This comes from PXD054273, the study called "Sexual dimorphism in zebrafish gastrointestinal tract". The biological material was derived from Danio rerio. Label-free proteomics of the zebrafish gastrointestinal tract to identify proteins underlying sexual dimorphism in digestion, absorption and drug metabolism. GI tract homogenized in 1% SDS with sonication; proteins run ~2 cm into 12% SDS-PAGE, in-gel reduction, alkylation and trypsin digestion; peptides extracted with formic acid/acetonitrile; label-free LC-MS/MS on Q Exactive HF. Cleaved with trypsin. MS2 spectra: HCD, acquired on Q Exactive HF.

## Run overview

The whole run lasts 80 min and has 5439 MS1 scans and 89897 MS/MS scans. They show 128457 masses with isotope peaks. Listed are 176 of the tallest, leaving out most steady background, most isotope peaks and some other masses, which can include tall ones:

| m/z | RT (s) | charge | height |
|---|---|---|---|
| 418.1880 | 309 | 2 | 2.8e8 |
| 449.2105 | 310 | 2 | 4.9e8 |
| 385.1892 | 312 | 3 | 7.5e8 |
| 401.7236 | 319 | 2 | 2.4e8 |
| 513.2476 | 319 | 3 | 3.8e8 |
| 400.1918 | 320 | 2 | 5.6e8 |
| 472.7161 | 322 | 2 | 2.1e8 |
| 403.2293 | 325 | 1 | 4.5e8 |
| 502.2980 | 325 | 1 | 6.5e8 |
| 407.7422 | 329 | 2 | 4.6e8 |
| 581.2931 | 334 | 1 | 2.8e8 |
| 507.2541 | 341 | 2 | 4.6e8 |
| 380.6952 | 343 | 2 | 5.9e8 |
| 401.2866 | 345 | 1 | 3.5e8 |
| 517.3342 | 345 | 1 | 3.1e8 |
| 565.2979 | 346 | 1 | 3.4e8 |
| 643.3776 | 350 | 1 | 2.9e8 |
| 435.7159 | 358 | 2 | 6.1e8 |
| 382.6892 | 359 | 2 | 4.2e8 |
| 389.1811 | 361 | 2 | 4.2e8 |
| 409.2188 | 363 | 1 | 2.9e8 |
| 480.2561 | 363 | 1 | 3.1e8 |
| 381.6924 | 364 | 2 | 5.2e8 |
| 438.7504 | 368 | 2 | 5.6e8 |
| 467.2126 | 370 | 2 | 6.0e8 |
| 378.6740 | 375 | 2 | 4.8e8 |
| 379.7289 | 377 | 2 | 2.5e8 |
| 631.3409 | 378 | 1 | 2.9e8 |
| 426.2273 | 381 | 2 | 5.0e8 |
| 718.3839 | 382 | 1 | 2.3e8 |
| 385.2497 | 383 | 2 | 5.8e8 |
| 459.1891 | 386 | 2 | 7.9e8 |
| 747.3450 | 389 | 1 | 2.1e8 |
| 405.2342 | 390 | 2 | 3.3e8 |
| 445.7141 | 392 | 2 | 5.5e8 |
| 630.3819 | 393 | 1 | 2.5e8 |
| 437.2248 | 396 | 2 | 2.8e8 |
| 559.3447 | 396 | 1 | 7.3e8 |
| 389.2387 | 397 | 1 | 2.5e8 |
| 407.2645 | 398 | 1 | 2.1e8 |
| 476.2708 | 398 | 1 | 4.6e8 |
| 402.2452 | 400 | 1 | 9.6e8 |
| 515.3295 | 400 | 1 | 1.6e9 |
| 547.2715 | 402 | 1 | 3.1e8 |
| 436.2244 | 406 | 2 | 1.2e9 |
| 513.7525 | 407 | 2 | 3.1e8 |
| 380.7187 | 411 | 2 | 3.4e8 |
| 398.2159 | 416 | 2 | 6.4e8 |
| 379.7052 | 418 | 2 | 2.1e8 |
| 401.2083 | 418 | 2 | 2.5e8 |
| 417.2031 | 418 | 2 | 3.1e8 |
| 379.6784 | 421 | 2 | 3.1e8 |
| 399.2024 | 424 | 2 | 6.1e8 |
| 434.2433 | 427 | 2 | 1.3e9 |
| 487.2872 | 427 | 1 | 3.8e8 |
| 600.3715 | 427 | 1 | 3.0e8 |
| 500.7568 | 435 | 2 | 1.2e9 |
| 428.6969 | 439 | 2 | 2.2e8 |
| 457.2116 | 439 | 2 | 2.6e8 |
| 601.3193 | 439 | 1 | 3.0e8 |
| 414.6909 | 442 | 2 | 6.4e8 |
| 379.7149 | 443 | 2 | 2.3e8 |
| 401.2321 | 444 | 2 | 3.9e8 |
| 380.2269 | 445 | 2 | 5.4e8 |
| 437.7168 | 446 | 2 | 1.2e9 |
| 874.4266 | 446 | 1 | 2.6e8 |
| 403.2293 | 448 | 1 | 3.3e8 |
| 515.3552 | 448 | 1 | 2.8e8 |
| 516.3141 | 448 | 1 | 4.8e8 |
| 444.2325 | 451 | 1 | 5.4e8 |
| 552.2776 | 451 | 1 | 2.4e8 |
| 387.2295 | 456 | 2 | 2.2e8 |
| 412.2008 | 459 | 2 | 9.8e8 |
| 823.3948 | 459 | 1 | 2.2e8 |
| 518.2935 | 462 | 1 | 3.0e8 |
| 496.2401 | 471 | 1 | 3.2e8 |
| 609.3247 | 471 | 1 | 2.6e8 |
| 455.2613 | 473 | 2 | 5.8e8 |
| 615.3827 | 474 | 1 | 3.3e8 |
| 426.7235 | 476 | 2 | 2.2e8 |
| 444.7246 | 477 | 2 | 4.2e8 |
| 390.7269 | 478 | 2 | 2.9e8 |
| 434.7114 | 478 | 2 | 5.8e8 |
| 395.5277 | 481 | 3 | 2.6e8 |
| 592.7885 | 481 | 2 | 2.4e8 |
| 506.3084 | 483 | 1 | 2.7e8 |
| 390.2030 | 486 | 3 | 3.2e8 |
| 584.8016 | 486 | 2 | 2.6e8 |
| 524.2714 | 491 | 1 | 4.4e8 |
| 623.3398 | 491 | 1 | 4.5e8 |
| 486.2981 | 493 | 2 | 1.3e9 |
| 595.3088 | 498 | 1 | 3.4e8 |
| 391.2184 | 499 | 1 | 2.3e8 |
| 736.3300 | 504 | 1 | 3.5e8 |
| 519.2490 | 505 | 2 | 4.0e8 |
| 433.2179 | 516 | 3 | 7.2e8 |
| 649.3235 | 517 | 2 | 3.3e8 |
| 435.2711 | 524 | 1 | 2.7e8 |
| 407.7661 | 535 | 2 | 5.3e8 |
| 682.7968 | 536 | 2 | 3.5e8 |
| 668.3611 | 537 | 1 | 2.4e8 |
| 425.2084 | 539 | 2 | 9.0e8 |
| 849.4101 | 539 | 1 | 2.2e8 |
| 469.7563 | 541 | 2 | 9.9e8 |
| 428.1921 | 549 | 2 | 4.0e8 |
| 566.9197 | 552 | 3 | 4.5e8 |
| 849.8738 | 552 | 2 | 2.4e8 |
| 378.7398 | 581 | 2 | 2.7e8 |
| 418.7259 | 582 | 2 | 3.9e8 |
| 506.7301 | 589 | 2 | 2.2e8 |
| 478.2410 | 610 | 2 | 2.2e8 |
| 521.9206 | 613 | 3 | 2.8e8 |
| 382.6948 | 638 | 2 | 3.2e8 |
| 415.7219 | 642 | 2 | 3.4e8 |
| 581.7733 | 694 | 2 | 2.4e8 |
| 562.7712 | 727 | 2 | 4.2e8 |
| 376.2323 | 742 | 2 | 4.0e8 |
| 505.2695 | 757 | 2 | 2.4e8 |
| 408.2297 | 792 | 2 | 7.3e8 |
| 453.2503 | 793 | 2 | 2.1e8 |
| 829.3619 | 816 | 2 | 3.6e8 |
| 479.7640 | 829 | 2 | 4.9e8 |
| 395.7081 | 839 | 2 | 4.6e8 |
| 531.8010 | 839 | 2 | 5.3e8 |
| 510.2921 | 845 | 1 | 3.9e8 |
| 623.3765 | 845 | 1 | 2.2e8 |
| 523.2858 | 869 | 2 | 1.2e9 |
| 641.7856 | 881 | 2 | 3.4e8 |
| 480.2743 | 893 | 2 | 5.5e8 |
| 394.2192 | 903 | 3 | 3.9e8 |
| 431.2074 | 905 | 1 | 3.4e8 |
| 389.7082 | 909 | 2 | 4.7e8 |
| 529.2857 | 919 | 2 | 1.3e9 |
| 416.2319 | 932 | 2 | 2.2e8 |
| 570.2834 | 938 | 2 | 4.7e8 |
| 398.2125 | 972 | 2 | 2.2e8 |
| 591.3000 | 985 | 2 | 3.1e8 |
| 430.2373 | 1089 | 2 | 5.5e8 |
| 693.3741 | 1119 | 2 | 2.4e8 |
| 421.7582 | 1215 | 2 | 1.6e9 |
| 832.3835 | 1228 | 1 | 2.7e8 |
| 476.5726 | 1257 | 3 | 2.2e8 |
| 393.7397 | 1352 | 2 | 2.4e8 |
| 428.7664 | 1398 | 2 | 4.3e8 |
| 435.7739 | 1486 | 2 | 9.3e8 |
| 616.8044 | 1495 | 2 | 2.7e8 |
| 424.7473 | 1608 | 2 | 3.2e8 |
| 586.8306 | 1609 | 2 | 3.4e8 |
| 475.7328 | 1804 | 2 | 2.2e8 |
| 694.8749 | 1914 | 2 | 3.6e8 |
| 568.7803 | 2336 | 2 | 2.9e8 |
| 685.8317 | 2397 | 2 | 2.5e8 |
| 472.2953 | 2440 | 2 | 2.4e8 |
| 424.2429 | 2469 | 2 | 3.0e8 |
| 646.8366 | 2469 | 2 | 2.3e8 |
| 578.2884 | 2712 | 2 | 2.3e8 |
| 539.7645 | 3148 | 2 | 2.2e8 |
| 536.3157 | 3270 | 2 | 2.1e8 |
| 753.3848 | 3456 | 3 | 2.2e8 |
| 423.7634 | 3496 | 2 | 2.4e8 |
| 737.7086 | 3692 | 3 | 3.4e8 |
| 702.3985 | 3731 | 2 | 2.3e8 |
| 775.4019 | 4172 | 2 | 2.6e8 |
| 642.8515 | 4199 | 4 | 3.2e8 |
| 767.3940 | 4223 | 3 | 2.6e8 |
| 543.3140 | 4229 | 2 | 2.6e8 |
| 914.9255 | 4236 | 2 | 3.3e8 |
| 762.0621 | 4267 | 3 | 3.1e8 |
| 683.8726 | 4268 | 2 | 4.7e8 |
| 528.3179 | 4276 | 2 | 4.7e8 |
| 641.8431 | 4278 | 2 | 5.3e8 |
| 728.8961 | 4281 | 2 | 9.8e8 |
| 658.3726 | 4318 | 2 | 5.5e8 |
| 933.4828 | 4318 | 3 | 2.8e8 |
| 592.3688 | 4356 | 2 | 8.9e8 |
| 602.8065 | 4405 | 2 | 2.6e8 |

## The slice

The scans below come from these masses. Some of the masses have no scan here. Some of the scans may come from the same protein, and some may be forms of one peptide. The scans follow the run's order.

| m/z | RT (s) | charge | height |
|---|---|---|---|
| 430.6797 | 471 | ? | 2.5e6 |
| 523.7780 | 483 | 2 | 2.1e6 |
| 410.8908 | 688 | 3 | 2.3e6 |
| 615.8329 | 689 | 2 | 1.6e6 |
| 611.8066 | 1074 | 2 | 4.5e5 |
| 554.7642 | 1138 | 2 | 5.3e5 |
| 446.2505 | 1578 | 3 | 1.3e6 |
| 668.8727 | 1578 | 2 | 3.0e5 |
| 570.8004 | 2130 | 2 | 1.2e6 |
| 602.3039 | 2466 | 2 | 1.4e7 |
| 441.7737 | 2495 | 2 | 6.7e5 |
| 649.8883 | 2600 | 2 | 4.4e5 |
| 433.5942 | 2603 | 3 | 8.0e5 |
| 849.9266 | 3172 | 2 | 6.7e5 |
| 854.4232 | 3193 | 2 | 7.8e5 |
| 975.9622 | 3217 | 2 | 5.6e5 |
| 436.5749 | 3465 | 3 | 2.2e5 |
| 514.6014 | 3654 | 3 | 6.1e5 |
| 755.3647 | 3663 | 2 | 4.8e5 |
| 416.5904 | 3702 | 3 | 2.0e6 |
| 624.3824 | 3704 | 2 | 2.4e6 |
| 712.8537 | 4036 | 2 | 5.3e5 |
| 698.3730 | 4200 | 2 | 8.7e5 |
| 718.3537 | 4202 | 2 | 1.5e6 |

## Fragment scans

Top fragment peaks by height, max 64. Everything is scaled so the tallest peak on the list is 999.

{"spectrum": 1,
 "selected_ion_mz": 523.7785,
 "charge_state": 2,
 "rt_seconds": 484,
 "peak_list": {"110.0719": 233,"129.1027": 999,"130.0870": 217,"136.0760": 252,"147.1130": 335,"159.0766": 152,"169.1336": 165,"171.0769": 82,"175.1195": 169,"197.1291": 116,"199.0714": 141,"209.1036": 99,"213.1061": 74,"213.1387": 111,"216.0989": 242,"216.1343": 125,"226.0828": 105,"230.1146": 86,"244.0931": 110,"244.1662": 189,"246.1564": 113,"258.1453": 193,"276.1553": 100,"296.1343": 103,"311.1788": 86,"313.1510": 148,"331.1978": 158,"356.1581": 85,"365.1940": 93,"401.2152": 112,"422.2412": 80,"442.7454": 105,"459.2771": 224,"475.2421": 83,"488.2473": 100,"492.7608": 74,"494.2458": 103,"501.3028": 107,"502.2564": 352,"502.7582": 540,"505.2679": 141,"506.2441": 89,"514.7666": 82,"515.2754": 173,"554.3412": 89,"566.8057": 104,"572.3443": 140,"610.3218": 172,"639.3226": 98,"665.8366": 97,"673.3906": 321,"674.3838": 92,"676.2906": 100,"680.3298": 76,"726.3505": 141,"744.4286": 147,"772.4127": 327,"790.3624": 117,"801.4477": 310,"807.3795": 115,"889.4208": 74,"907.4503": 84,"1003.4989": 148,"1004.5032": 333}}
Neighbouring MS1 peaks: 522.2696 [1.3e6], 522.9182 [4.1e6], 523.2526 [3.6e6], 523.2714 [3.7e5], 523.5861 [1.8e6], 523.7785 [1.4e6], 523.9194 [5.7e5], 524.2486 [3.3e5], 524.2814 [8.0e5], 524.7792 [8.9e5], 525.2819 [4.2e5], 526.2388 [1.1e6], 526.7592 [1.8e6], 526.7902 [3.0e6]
Top hit: SGTGATAAVSPK
Match probability: 0.99
Assignments:
y1-H2O+	129.1027
y1+	147.1130
y7+	673.3906
y9+	801.4477
int(GTG)	216.0989
y1-NH3+	130.0870
int(AVS)	258.1453
y2+	244.1662
y3+	331.1978
y8+	744.4286
y6+	572.3443
y5+	501.3028
y10-H2O++	442.7454
int(TGA)	230.1146
b5-H2O+	356.1581

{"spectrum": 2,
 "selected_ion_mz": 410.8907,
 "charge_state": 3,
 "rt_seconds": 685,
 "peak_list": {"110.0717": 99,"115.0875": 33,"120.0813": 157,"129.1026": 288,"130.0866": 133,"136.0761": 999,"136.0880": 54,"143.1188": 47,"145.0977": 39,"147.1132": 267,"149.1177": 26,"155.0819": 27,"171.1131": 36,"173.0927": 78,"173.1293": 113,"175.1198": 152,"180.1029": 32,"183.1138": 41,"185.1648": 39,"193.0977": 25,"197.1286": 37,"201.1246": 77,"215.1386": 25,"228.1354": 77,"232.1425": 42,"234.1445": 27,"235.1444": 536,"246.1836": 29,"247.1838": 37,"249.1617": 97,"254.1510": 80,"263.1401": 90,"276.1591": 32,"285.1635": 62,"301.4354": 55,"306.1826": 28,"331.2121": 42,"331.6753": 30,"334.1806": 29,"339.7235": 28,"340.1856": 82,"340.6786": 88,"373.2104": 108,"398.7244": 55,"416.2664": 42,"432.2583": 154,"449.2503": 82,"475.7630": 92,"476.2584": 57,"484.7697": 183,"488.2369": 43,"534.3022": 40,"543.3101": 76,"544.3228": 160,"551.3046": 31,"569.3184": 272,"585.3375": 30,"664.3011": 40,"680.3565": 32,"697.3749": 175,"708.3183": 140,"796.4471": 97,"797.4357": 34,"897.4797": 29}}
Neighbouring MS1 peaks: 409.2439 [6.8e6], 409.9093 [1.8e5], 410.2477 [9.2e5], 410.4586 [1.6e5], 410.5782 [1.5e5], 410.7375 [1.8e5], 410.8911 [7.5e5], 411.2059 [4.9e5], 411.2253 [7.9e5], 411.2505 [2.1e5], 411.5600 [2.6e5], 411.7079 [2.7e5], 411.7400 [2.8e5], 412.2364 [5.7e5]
Top hit: YVATVQHTVGR
Match probability: 0.99
Assignments:
imm(Y)	136.0761
a2+	235.1444
y5+	569.3184
y9++	484.7697
y6+	697.3749
y4+	432.2583
y1+	175.1198
int(TV-CO)	173.1293
imm(H)	110.0717
y7+	796.4471
y9-H2O++	475.7630
b2+	263.1401
y6-NH3++	340.6786
y6-H2O++	340.1856
y8++	449.2503
int(AT)	173.0927
int(VQ)	228.1354
int(TV)	201.1246
y5++	285.1635
y9-NH3++	476.2584
y7++	398.7244
int(VA-CO)	143.1188
y3+	331.2121
y2+	232.1425
int(TV-H2O)	183.1138
b5+	534.3022
int(AT-CO)	145.0977
int(VA)	171.1131
y5-H2O++	276.1591
y6-NH3+	680.3565
y5-H2O+	551.3046
b3+	334.1806
a3+	306.1826
int(AT-H2O)	155.0819

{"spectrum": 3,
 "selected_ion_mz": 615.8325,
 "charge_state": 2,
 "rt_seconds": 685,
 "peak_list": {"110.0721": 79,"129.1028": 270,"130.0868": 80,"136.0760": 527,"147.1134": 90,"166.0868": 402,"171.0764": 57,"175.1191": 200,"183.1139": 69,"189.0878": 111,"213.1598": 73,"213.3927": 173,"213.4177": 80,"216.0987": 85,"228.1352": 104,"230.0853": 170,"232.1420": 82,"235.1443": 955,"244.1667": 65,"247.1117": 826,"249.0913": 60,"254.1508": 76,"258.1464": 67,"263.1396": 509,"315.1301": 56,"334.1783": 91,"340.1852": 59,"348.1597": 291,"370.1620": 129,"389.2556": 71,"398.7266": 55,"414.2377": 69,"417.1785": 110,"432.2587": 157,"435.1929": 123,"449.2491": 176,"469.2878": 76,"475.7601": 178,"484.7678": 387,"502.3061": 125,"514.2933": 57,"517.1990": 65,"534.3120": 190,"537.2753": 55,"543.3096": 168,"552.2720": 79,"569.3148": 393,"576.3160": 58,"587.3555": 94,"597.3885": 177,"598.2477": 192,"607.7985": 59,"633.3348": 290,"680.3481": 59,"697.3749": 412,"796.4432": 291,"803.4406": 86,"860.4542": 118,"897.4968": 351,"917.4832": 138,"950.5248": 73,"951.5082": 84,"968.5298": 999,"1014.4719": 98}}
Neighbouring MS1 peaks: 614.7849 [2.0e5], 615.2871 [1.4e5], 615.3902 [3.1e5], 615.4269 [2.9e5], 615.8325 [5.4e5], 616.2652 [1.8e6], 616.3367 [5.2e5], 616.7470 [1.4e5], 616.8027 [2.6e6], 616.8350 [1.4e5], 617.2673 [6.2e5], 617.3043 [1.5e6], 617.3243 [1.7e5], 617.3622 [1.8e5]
Same neutral mass as scan 2, in a different charge state and at about the same time. Shared peaks include that scan's y2+, y4+, y5+, y6+, y7+, y7++, y8++ and y9++.
Top hit: YVATVQHTVGR
Match probability: 0.99
Assignments:
y9+	968.5298
a2+	235.1443
imm(Y)	136.0760
b2+	263.1396
y6+	697.3749
y5+	569.3148
y9++	484.7678
y8+	897.4968
y7+	796.4432
y1+	175.1191
y9-H2O++	475.7601
y8++	449.2491
y4+	432.2587
int(VQ)	228.1352
b3+	334.1783
y9-NH3+	951.5082
y2+	232.1420
imm(H)	110.0721
y9-H2O+	950.5248
int(TVG)	258.1464
y6-H2O++	340.1852
y6-NH3+	680.3481
y7++	398.7266

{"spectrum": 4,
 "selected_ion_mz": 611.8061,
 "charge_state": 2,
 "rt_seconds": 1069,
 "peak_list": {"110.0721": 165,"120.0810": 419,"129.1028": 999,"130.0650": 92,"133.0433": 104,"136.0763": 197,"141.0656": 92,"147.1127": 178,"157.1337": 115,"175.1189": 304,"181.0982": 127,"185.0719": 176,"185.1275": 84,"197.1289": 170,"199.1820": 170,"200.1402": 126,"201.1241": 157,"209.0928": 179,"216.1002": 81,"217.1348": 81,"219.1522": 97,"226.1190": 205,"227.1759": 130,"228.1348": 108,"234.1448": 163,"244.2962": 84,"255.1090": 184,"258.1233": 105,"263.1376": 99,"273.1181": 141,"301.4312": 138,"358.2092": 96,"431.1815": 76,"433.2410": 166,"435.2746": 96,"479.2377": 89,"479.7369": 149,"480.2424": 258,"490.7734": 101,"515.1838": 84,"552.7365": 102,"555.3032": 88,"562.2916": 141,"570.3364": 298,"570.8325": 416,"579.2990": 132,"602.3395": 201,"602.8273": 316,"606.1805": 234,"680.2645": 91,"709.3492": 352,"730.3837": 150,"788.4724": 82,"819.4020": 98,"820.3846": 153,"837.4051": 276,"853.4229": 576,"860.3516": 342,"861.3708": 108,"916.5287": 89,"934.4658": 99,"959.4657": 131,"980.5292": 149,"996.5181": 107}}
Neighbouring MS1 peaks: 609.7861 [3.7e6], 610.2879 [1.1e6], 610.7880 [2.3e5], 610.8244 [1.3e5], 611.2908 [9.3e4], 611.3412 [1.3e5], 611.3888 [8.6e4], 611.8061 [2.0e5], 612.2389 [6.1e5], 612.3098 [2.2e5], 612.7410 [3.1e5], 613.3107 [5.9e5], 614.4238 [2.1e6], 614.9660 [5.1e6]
Top hit: GTNLQFEAQSK
Match probability: 0.98
Assignments:
y1-H2O+	129.1028
imm(F)	120.0810
y6+	709.3492
y7+	837.4051
b3-H2O+	255.1090
y1+	147.1127
y4+	433.2410
y2+	234.1448
y7-NH3+	820.3846
b3+	273.1181
y5+	562.2916
y7-H2O+	819.4020
b2-H2O+	141.0656

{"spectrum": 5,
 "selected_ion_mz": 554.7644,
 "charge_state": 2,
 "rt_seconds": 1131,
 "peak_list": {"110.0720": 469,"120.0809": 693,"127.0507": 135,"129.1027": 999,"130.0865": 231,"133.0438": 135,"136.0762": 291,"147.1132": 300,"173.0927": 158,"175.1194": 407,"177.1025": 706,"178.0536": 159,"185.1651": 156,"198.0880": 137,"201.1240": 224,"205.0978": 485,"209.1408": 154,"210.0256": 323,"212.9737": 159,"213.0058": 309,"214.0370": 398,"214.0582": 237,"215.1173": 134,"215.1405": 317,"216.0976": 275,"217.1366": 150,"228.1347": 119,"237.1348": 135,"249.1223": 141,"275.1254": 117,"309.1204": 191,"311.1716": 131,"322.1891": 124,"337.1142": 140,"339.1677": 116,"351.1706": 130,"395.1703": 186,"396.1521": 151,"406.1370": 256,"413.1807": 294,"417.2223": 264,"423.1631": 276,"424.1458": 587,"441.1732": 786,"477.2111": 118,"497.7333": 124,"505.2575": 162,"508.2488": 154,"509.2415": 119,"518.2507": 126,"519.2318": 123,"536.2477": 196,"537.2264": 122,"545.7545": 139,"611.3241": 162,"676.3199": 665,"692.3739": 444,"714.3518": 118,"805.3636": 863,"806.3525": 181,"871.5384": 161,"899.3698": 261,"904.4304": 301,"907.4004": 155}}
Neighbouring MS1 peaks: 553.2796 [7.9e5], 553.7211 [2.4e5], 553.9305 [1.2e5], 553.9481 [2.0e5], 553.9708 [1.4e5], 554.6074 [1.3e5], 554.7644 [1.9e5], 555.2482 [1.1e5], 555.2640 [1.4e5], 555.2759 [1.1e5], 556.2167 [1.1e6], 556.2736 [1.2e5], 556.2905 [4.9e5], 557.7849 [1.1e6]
Top hit: GFVEC[Carbamidomethyl]VNQR
Match probability: 0.99
Assignments:
y6+	805.3636
a2+	177.1025
imm(F)	120.0809
y5+	676.3199
b2+	205.0978
y1+	175.1194
y7+	904.4304
y3+	417.2223
b7+	806.3525
parent-H2O++	545.7545
imm(C(cam))	133.0438

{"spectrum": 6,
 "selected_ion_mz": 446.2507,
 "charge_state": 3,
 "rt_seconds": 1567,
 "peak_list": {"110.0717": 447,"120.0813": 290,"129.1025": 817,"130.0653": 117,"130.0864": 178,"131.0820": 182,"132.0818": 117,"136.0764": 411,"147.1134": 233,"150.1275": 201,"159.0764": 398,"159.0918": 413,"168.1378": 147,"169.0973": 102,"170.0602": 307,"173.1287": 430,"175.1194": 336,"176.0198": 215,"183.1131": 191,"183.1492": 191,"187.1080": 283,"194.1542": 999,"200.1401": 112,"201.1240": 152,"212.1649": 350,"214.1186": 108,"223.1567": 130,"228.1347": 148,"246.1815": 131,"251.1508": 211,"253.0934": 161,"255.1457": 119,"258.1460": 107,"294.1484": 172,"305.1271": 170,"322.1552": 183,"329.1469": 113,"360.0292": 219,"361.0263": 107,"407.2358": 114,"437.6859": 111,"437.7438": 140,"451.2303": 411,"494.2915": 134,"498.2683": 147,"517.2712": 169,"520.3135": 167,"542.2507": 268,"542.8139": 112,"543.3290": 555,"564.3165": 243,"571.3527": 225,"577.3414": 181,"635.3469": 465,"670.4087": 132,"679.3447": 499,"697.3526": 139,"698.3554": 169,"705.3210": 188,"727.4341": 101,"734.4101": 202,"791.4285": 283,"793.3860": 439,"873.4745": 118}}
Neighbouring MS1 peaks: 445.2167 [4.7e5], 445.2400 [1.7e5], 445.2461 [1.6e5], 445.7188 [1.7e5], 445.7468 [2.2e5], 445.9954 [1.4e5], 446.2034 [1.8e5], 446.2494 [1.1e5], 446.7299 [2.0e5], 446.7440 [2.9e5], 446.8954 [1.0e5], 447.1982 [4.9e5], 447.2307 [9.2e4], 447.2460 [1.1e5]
Top hit: HLLVNYVHDVK
Match probability: 0.90
Assignments:
y1-H2O+	129.1025
imm(H)	110.0717
imm(Y)	136.0764
y1+	147.1134
b2+	251.1508
b5+	577.3414
y1-NH3+	130.0864
y4+	498.2683
y2+	246.1815
a2+	223.1567
Probably co-isolated: TGVDLLM[Oxidation]K (2+, m/z 446.74): b2+ 159.0764, b3+ 258.1460, y2+ 294.1484, y3+ 407.2358, y4+ 520.3135, y5+ 635.3469, y6+ 734.4101

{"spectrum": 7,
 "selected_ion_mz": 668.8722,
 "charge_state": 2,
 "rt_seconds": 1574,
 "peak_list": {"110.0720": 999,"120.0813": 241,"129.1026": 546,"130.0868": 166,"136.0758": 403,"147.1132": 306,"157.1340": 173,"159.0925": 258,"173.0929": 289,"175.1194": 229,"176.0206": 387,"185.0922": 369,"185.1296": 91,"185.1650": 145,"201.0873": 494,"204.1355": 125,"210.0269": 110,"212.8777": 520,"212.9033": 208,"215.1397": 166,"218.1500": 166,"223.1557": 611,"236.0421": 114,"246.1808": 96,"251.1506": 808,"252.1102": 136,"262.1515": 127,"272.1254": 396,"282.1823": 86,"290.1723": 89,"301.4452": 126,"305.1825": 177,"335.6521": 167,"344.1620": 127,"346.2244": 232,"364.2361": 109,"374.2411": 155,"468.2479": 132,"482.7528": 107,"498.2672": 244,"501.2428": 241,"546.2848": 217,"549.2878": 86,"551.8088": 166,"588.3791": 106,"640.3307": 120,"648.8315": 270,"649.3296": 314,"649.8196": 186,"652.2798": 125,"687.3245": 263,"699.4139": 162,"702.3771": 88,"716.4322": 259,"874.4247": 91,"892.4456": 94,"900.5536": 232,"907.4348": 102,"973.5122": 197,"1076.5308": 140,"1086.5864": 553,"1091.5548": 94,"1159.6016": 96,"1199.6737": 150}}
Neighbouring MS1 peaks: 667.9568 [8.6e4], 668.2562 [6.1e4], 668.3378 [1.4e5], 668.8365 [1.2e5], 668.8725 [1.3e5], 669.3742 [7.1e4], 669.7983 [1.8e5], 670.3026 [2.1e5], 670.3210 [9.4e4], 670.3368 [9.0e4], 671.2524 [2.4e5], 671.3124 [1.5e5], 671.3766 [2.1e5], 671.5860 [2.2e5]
The same neutral mass as scan 6, at another charge and at about the same time. Recurring here: that scan's b2+, y1+, y2+ and y4+.
Top hit: HLLVNYVHDVK
Match probability: 0.99
Assignments:
imm(H)	110.0720
b2+	251.1506
a2+	223.1557
y9+	1086.5864
y1-H2O+	129.1026
imm(Y)	136.0758
y1+	147.1132
y4+	498.2672
b3-H2O+	346.2244
b9++	546.2848
y8+	973.5122
y1-NH3+	130.0868
y10+	1199.6737
b3+	364.2361
y2+	246.1808
b9+	1091.5548
y7+	874.4247

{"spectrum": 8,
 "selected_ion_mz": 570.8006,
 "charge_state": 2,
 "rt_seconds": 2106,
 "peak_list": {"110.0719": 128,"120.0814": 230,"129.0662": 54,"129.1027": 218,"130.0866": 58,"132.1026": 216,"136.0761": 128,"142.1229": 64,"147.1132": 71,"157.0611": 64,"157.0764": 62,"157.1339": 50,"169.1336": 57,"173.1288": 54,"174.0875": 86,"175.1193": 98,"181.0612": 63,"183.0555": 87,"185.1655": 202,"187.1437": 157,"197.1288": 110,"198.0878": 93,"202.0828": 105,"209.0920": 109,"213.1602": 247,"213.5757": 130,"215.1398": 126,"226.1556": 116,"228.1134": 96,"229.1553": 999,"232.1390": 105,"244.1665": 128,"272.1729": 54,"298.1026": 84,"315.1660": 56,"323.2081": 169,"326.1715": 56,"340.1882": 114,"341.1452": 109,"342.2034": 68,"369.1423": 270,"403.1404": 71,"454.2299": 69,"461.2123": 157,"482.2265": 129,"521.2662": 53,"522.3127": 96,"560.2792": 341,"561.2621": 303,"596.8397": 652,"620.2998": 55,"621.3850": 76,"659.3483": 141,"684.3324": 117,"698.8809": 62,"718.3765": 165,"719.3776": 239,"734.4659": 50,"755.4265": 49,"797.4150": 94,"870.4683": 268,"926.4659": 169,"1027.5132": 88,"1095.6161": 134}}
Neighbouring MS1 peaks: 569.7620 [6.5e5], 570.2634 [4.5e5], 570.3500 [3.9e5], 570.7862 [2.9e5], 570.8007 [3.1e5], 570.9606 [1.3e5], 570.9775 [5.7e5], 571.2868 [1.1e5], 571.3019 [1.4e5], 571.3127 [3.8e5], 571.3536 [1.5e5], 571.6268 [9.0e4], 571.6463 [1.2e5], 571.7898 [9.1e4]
Top hit: LTELYNYPK
Match probability: 0.90
Assignments:
y1-H2O+	129.1027
y7+	926.4659
a2+	187.1437
imm(Y)	136.0761
y2+	244.1665
b2+	215.1398
y5+	684.3324
y2-H2O+	226.1556
b2-H2O+	197.1288
y6+	797.4150
y8+	1027.5132
y1+	147.1132
y1-NH3+	130.0866
b3-H2O+	326.1715

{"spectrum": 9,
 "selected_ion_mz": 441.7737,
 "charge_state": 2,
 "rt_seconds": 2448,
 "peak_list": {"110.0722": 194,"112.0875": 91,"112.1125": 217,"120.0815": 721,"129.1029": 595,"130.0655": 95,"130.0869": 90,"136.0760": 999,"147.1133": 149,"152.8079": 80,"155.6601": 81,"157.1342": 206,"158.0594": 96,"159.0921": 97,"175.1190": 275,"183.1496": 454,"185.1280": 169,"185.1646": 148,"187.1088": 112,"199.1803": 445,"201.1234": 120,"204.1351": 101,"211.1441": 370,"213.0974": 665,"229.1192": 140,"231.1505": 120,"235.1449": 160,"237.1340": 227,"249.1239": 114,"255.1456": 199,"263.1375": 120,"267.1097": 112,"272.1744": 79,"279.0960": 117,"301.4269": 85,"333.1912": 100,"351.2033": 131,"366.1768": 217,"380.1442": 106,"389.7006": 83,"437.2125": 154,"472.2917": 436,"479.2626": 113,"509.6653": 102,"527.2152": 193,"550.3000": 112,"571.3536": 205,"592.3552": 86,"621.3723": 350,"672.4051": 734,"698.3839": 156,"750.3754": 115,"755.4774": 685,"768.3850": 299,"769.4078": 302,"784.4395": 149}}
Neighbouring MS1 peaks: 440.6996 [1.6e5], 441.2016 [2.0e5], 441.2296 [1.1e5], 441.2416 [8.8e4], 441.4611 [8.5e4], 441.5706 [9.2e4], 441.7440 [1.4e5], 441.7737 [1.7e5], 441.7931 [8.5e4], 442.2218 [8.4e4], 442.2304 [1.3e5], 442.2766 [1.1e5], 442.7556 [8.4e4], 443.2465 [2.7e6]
Top hit: unidentified

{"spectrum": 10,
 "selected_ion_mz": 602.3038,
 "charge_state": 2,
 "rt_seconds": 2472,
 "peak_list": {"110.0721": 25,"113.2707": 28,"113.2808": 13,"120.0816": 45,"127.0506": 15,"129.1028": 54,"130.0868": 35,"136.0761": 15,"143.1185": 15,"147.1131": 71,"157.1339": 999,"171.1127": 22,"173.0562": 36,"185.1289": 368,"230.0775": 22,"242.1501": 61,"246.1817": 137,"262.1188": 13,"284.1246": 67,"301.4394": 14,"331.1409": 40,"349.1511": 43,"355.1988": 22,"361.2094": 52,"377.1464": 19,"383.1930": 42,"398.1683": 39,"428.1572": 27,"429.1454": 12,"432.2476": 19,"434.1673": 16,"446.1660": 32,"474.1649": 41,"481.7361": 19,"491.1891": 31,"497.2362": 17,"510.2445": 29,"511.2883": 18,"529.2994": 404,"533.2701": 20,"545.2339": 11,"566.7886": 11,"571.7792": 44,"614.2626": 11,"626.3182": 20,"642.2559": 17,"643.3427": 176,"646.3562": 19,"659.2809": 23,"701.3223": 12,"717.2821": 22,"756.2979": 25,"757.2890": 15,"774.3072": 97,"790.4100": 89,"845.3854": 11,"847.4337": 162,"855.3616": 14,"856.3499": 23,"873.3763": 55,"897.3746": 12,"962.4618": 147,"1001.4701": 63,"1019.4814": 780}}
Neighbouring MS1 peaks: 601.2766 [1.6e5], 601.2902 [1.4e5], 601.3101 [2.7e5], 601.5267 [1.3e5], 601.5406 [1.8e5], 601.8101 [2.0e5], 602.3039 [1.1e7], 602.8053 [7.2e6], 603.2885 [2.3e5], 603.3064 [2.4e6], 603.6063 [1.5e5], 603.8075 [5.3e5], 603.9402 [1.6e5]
Top hit: unidentified

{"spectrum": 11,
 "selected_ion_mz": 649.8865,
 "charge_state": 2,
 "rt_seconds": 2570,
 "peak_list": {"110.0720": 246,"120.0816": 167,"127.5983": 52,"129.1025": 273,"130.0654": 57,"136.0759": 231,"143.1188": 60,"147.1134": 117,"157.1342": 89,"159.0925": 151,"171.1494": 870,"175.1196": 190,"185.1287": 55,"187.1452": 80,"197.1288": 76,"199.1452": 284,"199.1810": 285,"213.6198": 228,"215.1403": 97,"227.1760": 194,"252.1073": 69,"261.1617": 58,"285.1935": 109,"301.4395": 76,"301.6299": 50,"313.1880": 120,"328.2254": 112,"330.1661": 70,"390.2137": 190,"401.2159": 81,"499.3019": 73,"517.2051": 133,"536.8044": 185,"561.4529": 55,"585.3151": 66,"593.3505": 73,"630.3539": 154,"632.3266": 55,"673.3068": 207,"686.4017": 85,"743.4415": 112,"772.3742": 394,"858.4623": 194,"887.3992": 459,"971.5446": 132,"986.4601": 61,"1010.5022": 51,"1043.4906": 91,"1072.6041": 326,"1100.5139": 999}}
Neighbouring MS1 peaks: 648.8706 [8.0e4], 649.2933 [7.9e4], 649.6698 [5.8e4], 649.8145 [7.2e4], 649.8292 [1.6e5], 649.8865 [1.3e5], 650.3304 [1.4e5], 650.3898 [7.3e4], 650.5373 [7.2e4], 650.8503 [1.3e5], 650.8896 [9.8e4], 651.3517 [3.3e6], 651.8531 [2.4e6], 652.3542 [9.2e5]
Top hit: LITIDLTKPER
Match probability: 0.99
Assignments:
y9+	1072.6041
a2+	199.1810
b2+	227.1760
y7+	858.4623
y1+	175.1196
y9++	536.8044
y5+	630.3539
y8+	971.5446
y6+	743.4415
b3+	328.2254
y3+	401.2159
y10++	593.3505
int(TID)	330.1661

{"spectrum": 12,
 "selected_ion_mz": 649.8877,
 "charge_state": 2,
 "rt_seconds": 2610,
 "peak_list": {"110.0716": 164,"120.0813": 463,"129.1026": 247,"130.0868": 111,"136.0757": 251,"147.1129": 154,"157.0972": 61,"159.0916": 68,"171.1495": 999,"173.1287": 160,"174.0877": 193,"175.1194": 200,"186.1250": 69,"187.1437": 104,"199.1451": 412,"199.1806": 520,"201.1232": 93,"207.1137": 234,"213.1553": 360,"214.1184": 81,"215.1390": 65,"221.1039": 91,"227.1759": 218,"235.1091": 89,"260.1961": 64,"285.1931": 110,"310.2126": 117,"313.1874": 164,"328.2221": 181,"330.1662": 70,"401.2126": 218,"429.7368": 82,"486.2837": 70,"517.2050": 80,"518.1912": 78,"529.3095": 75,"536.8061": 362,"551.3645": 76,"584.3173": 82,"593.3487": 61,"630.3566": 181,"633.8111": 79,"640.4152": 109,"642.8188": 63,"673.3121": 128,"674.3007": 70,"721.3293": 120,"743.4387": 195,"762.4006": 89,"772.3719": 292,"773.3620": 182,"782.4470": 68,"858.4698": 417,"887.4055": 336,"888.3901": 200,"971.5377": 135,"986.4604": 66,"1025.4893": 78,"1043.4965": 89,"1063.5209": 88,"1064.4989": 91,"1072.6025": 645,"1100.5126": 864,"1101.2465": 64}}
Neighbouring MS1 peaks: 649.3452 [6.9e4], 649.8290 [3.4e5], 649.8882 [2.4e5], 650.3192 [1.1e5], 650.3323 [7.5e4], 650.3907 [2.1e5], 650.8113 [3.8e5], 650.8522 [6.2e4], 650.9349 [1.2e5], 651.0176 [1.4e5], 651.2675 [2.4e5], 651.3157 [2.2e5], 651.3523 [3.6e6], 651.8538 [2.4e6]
The same precursor as scan 11. Shared peaks include that scan's y3+, y5+, y6+, y7+, y8+, y9+, y9++ and y10++.
Top hit: LITIDLTKPER
Match probability: 0.99
Assignments:
y9+	1072.6025
a2+	199.1806
y7+	858.4698
y9++	536.8061
b2+	227.1759
y3+	401.2126
y1+	175.1194
y6+	743.4387
b3+	328.2221
y5+	630.3566
y8+	971.5377
b3-H2O+	310.2126
y7++	429.7368
y4+	529.3095
int(TID)	330.1662
y8++	486.2837
y10++	593.3487

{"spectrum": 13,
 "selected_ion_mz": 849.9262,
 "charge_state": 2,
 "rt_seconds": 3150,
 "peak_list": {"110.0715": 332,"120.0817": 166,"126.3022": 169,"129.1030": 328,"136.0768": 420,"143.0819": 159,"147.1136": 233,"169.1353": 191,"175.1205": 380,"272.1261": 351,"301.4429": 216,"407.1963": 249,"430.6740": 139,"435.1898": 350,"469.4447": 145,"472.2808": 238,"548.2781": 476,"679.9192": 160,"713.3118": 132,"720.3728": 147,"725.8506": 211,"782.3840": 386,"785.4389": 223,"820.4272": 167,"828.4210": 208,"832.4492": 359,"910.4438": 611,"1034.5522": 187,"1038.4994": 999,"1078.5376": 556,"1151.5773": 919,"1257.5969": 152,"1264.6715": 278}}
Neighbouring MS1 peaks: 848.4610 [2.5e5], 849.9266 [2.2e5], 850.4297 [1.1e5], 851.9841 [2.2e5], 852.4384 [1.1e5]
Top hit: AAEYLIQQNFTSASR
Match probability: 0.99
Assignments:
y9+	1038.4994
y10+	1151.5773
y8+	910.4438
b5+	548.2781
imm(Y)	136.0768
y7+	782.3840
y1+	175.1205
b3+	272.1261
b4+	435.1898
y11+	1264.6715
a4+	407.1963
imm(F)	120.0817
b2+	143.0819

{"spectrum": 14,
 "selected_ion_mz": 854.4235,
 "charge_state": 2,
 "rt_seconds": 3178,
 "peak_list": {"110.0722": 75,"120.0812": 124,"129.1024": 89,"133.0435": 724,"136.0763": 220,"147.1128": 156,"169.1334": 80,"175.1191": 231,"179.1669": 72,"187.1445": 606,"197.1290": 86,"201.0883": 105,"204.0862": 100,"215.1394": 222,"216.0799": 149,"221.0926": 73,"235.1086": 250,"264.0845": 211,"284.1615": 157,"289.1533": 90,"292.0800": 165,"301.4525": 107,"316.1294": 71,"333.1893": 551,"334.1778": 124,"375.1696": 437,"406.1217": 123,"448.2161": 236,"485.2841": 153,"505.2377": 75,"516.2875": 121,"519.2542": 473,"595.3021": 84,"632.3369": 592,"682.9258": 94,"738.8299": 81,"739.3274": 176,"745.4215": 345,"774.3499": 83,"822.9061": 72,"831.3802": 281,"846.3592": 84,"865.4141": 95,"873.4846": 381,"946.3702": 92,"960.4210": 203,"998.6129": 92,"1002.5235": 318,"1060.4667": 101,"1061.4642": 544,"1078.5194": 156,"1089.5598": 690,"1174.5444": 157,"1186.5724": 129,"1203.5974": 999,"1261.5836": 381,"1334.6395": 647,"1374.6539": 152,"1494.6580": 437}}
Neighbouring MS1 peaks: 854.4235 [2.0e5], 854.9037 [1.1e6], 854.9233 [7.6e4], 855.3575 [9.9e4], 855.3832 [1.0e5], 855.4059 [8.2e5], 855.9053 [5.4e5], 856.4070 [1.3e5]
Top hit: YAVLSITEGC[Carbamidomethyl]EPVNR
Match probability: 0.99
Assignments:
imm(C(cam))	133.0435
y9+	1061.4642
y11+	1261.5836
y7+	831.3802
b2+	235.1086
y1+	175.1191
imm(Y)	136.0763
y8+	960.4210
y10+	1174.5444
y4+	485.2841
y12+	1374.6539
b3+	334.1778
b5-H2O+	516.2875
y6+	774.3499
Probably co-isolated: TLC[Carbamidomethyl]MNSEQILADGTR (2+, m/z 854.90): b2+ 215.1394, y3+ 333.1893, b3+ 375.1696, y4+ 448.2161, y5+ 519.2542, y6+ 632.3369, y7+ 745.4215, y8+ 873.4846, y9+ 1002.5235, y10+ 1089.5598, y11+ 1203.5974, y12+ 1334.6395

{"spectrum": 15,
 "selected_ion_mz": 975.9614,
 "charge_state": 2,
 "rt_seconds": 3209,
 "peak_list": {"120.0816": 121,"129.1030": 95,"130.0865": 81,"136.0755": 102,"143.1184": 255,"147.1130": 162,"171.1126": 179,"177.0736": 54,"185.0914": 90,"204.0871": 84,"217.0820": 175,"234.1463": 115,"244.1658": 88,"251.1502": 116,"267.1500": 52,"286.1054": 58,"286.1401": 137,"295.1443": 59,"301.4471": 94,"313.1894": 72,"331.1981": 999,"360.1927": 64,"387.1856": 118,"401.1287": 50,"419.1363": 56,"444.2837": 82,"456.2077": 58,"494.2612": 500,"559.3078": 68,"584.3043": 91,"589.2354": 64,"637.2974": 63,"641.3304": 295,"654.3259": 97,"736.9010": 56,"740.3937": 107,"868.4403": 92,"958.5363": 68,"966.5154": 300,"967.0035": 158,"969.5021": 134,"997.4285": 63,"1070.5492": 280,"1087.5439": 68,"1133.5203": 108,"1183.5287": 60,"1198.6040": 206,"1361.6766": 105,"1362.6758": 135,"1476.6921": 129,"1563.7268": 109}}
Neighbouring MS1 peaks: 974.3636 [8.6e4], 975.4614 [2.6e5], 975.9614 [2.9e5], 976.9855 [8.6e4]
Top hit: GIDTSDYQTTQVFYPSK as its M+1 isotope
Match probability: 0.99
Assignments:
y3+	331.1981
y4+	494.2612
y5+	641.3304
y9+	1070.5492
a2+	143.1184
y10+	1198.6040
b2+	171.1126
int(DT)	217.0820
y1+	147.1130
b3+	286.1401
y11+ iso1	1362.6758
y8+	969.5021
y12+	1476.6921
imm(F)	120.0816
b4+	387.1856
y2+	234.1463
y13+	1563.7268
y6+	740.3937
y11+	1361.6766
imm(Y)	136.0755
y1-H2O+	129.1030
y7+	868.4403
int(PS)	185.0914
y1-NH3+	130.0865
y3-H2O+	313.1894
b6+	589.2354
b5-H2O+	456.2077

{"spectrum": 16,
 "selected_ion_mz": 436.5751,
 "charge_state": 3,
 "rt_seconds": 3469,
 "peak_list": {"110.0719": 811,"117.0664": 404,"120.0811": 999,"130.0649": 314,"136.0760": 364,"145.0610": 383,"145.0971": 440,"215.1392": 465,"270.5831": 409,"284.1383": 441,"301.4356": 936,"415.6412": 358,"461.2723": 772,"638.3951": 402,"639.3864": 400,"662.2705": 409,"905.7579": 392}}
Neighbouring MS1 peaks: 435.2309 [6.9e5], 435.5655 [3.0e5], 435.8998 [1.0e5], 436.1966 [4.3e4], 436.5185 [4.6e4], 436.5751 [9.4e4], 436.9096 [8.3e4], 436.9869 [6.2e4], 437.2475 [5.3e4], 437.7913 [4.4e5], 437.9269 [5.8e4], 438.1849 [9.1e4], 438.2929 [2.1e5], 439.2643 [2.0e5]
Top hit: SGEIPWQLLHK
Match probability: 0.55
Assignments:
imm(H)	110.0719
y7++	461.2723
a2+	117.0664
y5+	638.3951
b2+	145.0610

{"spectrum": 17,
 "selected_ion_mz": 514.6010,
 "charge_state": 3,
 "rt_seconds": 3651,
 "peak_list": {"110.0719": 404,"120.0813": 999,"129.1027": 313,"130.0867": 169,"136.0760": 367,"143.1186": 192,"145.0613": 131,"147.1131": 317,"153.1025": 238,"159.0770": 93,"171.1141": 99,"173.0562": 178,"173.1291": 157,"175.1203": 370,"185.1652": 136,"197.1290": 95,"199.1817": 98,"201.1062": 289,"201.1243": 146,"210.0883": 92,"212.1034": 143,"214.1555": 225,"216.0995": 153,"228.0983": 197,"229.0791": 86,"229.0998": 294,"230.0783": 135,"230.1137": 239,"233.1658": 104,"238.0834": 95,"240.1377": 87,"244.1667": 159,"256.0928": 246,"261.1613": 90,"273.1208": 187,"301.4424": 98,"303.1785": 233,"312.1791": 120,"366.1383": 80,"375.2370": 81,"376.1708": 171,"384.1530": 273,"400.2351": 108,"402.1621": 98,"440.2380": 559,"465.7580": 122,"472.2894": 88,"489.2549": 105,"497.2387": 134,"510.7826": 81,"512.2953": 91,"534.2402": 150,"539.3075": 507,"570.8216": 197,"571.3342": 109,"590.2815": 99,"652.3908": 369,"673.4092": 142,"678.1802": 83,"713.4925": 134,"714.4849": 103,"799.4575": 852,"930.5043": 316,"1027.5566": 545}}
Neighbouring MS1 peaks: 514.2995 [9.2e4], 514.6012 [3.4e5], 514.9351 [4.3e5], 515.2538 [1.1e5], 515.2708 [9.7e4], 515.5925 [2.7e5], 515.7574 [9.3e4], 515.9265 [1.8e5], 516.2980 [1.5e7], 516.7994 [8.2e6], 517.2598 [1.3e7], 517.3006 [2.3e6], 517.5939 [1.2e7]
Top hit: DGTQIPMFLVHQR
Match probability: 0.99
Assignments:
imm(F)	120.0813
y6+	799.4575
y3+	440.2380
y8+	1027.5566
y4+	539.3075
imm(H)	110.0719
y1+	175.1203
y5+	652.3908
y7+	930.5043
int(PM)	229.0998
int(PM-CO)	201.1062
b4-H2O+	384.1530
b3-H2O+	256.0928
int(TQ)	230.1137
y2+	303.1785
y9++	570.8216
b2+	173.0562
int(PMF)	376.1708
int(TQ-H2O)	212.1034
b5-H2O+	497.2387
a2+	145.0613
y7++	465.7580
y6++	400.2351
int(IPMF)	489.2549
int(FL-CO)	233.1658
b4+	402.1621
int(GT)	159.0770
int(FL)	261.1613

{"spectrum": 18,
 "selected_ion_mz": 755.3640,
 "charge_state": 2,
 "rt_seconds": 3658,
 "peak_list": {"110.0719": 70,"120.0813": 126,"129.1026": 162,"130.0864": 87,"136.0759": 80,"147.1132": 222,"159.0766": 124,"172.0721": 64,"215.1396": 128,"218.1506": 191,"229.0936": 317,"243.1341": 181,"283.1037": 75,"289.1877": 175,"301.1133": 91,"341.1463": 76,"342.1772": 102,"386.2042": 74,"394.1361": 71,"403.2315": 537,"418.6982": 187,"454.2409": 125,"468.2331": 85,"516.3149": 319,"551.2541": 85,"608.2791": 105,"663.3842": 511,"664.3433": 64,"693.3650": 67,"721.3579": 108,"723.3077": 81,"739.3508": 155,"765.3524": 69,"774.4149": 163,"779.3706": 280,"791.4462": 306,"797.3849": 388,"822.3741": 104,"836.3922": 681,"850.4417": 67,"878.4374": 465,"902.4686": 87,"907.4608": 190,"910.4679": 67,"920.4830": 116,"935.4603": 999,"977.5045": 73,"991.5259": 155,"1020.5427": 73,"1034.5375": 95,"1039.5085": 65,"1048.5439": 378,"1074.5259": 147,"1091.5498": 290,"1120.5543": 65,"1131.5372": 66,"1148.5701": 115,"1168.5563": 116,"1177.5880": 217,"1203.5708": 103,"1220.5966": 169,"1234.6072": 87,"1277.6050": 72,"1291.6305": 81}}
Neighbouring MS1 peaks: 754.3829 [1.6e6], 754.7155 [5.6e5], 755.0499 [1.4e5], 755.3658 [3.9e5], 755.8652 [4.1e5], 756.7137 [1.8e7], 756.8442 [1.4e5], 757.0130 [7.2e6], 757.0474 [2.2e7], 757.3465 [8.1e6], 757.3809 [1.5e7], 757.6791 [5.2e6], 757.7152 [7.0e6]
Top hit: NNIEEIPQDYFK
Match probability: 0.99
Assignments:
y6+	797.3849
b2+	229.0936
y6-H2O+	779.3706
y1+	147.1132
y1-H2O+	129.1026
imm(F)	120.0813
y9+	1168.5563
b3+	342.1772
y1-NH3+	130.0864
imm(Y)	136.0759
y7+	910.4679
y8+	1039.5085

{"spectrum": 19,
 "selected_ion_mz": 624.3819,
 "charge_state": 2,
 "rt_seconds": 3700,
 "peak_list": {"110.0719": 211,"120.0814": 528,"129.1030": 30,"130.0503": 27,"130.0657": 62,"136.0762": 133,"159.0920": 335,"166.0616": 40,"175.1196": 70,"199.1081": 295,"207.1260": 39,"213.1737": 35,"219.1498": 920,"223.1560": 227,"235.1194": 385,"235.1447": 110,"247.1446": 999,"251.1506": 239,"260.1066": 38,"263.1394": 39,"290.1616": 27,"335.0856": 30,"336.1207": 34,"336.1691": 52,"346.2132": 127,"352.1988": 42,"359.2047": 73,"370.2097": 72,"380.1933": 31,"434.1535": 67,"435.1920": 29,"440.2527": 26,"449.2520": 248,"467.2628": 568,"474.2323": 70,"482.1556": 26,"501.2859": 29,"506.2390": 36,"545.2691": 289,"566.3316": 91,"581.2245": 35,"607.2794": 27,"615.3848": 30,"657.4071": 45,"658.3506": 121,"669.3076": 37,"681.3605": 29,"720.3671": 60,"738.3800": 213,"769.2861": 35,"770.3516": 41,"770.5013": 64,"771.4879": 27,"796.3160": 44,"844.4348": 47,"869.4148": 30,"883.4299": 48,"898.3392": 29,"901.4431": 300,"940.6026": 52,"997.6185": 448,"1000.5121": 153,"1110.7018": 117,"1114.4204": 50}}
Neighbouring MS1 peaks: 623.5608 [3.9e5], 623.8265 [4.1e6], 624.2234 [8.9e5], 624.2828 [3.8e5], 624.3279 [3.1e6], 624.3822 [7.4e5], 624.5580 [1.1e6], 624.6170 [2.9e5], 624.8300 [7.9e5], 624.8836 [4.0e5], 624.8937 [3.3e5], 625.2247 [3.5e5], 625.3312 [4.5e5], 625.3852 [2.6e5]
Top hit: HLGGILAIANIR
Match probability: 0.99
Assignments:
y10+	997.6185
b2+	251.1506
a2+	223.1560
imm(H)	110.0719
y11+	1110.7018
y1+	175.1196
y9+	940.6026
y6+	657.4071
parent-H2O++	615.3848
b3-H2O+	290.1616

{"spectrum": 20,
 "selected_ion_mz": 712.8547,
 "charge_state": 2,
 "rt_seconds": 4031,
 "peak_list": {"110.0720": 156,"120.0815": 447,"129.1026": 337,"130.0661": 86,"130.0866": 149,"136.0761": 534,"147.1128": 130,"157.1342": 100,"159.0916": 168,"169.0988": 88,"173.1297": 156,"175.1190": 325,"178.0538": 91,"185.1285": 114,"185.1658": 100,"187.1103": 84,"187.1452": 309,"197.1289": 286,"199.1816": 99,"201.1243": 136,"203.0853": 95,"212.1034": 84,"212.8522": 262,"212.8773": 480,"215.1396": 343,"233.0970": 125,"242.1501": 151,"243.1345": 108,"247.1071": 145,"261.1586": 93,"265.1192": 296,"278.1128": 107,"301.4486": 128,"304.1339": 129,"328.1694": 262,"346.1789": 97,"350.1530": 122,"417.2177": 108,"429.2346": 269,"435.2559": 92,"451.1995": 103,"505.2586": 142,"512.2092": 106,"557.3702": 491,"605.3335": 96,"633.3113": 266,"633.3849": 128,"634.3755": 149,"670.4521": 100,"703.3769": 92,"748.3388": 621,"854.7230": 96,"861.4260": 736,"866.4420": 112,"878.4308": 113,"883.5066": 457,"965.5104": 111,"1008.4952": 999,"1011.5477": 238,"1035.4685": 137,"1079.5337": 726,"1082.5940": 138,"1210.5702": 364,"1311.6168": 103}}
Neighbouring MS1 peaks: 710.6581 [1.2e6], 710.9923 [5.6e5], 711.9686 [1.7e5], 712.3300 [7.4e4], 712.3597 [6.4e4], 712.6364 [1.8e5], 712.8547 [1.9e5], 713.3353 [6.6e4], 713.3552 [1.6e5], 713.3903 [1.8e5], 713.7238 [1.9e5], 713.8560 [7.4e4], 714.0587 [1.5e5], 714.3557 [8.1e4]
Top hit: LTMAFLDQC[Carbamidomethyl]AVR
Match probability: 0.99
Assignments:
y8+	1008.4952
y7+	861.4260
y9+	1079.5337
y6+	748.3388
imm(F)	120.0815
y10+	1210.5702
b2+	215.1396
y1+	175.1190
a2+	187.1452
b2-H2O+	197.1289
y5+	633.3113
b3-H2O+	328.1694
y4+	505.2586
int(TMA)	304.1339
int(TM)	233.0970
int(MAF)	350.1530
b4+	417.2177
y11+	1311.6168
int(TMAF)	451.1995
b3+	346.1789
int(MA)	203.0853
int(FL)	261.1586

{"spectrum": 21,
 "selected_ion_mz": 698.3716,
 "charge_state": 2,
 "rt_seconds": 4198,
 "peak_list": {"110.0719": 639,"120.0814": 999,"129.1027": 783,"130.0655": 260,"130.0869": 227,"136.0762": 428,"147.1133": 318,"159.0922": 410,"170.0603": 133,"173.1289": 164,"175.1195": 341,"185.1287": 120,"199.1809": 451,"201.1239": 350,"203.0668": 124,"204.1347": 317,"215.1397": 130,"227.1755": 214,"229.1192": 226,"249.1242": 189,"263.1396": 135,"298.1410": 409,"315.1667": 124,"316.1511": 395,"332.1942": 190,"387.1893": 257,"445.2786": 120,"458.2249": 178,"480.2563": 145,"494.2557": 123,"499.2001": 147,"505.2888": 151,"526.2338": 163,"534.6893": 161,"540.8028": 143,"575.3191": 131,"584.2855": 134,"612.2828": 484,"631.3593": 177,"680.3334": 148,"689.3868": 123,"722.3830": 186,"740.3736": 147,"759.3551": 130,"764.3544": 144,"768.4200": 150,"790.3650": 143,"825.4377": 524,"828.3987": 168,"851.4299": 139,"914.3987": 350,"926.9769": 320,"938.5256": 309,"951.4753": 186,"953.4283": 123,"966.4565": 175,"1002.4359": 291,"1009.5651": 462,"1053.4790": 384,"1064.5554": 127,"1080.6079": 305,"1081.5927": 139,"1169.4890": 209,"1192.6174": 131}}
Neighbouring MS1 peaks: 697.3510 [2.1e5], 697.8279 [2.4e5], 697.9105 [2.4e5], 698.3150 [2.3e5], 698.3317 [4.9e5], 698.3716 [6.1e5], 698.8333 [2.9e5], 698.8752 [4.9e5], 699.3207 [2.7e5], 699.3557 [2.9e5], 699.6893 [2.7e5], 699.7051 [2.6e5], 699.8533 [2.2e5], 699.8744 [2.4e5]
Top hit: DSLAALGHWIQGK
Match probability: 0.99
Assignments:
y1-H2O+	129.1027
imm(H)	110.0719
y7+	825.4377
y9+	1009.5651
imm(W)	159.0922
b3-H2O+	298.1410
b3+	316.1511
y1+	147.1133
y2+	204.1347
y8+	938.5256
y10+	1080.6079
b4+	387.1893
y1-NH3+	130.0869
y3+	332.1942
b9+	951.4753
b5+	458.2249
y5+	631.3593
y9++	505.2888
y6+	768.4200
y10++	540.8028
b11+	1192.6174
b10+	1064.5554
b2+	203.0668
y3-NH3+	315.1667
int(LGHW)	494.2557
y4+	445.2786

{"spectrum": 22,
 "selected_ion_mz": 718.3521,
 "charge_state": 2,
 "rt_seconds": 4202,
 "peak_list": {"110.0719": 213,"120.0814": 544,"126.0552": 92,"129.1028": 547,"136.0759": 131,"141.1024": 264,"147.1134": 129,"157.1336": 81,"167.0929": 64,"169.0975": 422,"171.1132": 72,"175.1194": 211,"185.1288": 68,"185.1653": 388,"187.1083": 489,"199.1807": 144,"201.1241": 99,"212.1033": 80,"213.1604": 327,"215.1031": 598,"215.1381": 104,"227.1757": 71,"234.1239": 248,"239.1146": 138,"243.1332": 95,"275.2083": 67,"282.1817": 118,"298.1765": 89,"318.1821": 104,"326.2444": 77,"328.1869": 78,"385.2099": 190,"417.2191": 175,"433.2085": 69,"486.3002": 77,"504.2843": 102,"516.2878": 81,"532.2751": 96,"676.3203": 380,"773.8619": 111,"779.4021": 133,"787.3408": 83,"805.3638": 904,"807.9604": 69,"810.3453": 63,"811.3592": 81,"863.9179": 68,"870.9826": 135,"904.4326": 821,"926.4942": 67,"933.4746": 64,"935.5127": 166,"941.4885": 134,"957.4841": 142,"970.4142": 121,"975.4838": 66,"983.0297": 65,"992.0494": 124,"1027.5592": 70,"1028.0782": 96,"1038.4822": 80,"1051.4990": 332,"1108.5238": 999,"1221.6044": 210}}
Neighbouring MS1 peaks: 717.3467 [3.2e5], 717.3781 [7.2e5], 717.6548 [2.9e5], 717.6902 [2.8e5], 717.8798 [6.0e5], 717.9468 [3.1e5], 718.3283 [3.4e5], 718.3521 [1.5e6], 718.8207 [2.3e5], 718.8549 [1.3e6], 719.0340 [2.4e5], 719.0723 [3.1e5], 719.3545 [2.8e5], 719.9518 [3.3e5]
Against scan 5, this peptide measures about 327.18 Da heavier. Recurring here: that scan's y1+, y3+, y5+, y6+ and y7+. Moved by the same mass: that scan's b2+ to 532.2751 (b5+ here).
Top hit: DVLGFVEC[Carbamidomethyl]VNQR
Match probability: 0.99
Assignments:
y9+	1108.5238
y6+	805.3638
y7+	904.4326
b2+	215.1031
imm(F)	120.0814
a2+	187.1083
int(VL-CO)	185.1653
y5+	676.3203
y8+	1051.4990
int(VL)	213.1604
y1+	175.1194
y10+	1221.6044
b4+	385.2099
y3+	417.2191
int(LGF)	318.1821
a5+	504.2843
b5+	532.2751
y4+	516.2878
b3+	328.1869
int(LG)	171.1132
int(GFVE)	433.2085

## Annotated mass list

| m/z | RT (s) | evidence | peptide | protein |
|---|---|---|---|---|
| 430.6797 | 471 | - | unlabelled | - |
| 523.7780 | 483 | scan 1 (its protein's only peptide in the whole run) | SGTGATAAVSPK | setd3 (rests on one peptide) |
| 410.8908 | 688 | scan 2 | YVATVQHTVGR | Prolyl endopeptidase isoform X1 (A0AC58I1G7) |
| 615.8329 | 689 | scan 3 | YVATVQHTVGR | Prolyl endopeptidase isoform X1 (A0AC58I1G7) |
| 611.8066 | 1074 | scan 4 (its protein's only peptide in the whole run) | GTNLQFEAQSK | si:ch211-51i16.1 (rests on one peptide) |
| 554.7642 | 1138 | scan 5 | GFVEC[Carbamidomethyl]VNQR | Prolyl endopeptidase isoform X1 (A0AC58I1G7) |
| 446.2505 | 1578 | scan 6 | HLLVNYVHDVK | Prolyl endopeptidase isoform X1 (A0AC58I1G7) |
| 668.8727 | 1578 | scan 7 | HLLVNYVHDVK | Prolyl endopeptidase isoform X1 (A0AC58I1G7) |
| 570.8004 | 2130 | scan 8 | LTELYNYPK | Prolyl endopeptidase isoform X1 (A0AC58I1G7) |
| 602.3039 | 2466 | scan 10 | unlabelled | - |
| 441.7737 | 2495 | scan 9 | unlabelled | - |
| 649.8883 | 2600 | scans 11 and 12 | LITIDLTKPER | Prolyl endopeptidase isoform X1 (A0AC58I1G7) |
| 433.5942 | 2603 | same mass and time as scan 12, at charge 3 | LITIDLTKPER | Prolyl endopeptidase isoform X1 (A0AC58I1G7) |
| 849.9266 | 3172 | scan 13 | AAEYLIQQNFTSASR | Prolyl endopeptidase isoform X1 (A0AC58I1G7) |
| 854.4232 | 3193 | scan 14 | YAVLSITEGC[Carbamidomethyl]EPVNR | Prolyl endopeptidase isoform X1 (A0AC58I1G7) |
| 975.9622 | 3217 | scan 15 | GIDTSDYQTTQVFYPSK as its M+1 isotope | Prolyl endopeptidase isoform X1 (A0AC58I1G7) |
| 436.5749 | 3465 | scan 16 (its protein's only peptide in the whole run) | SGEIPWQLLHK (uncertain) | c1s.2, if the peptide is right (rests on one peptide) |
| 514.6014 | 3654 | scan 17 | DGTQIPMFLVHQR | Prolyl endopeptidase isoform X1 (A0AC58I1G7) |
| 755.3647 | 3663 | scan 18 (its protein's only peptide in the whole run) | NNIEEIPQDYFK | prelp (rests on one peptide) |
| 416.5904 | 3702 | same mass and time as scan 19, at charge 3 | HLGGILAIANIR | Prolyl endopeptidase isoform X1 (A0AC58I1G7) |
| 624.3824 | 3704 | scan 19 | HLGGILAIANIR | Prolyl endopeptidase isoform X1 (A0AC58I1G7) |
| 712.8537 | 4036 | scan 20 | LTMAFLDQC[Carbamidomethyl]AVR | Prolyl endopeptidase isoform X1 (A0AC58I1G7) |
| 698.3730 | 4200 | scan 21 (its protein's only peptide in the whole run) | DSLAALGHWIQGK | oma1 (rests on one peptide) |
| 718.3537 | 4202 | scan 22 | DVLGFVEC[Carbamidomethyl]VNQR | Prolyl endopeptidase isoform X1 (A0AC58I1G7) |

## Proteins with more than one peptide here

- Scans 2, 3, 5, 6, 7, 8, 11, 12, 13, 14, 15, 17, 19, 20 and 22: 12 peptides of Prolyl endopeptidase isoform X1 (LOC101886774, A0AC58I1G7). These scans cover residues 48-59, 66-74, 245-259, 312-322, 335-357, 428-457, 493-504, 532-546 and 649-659 of its 707 residues.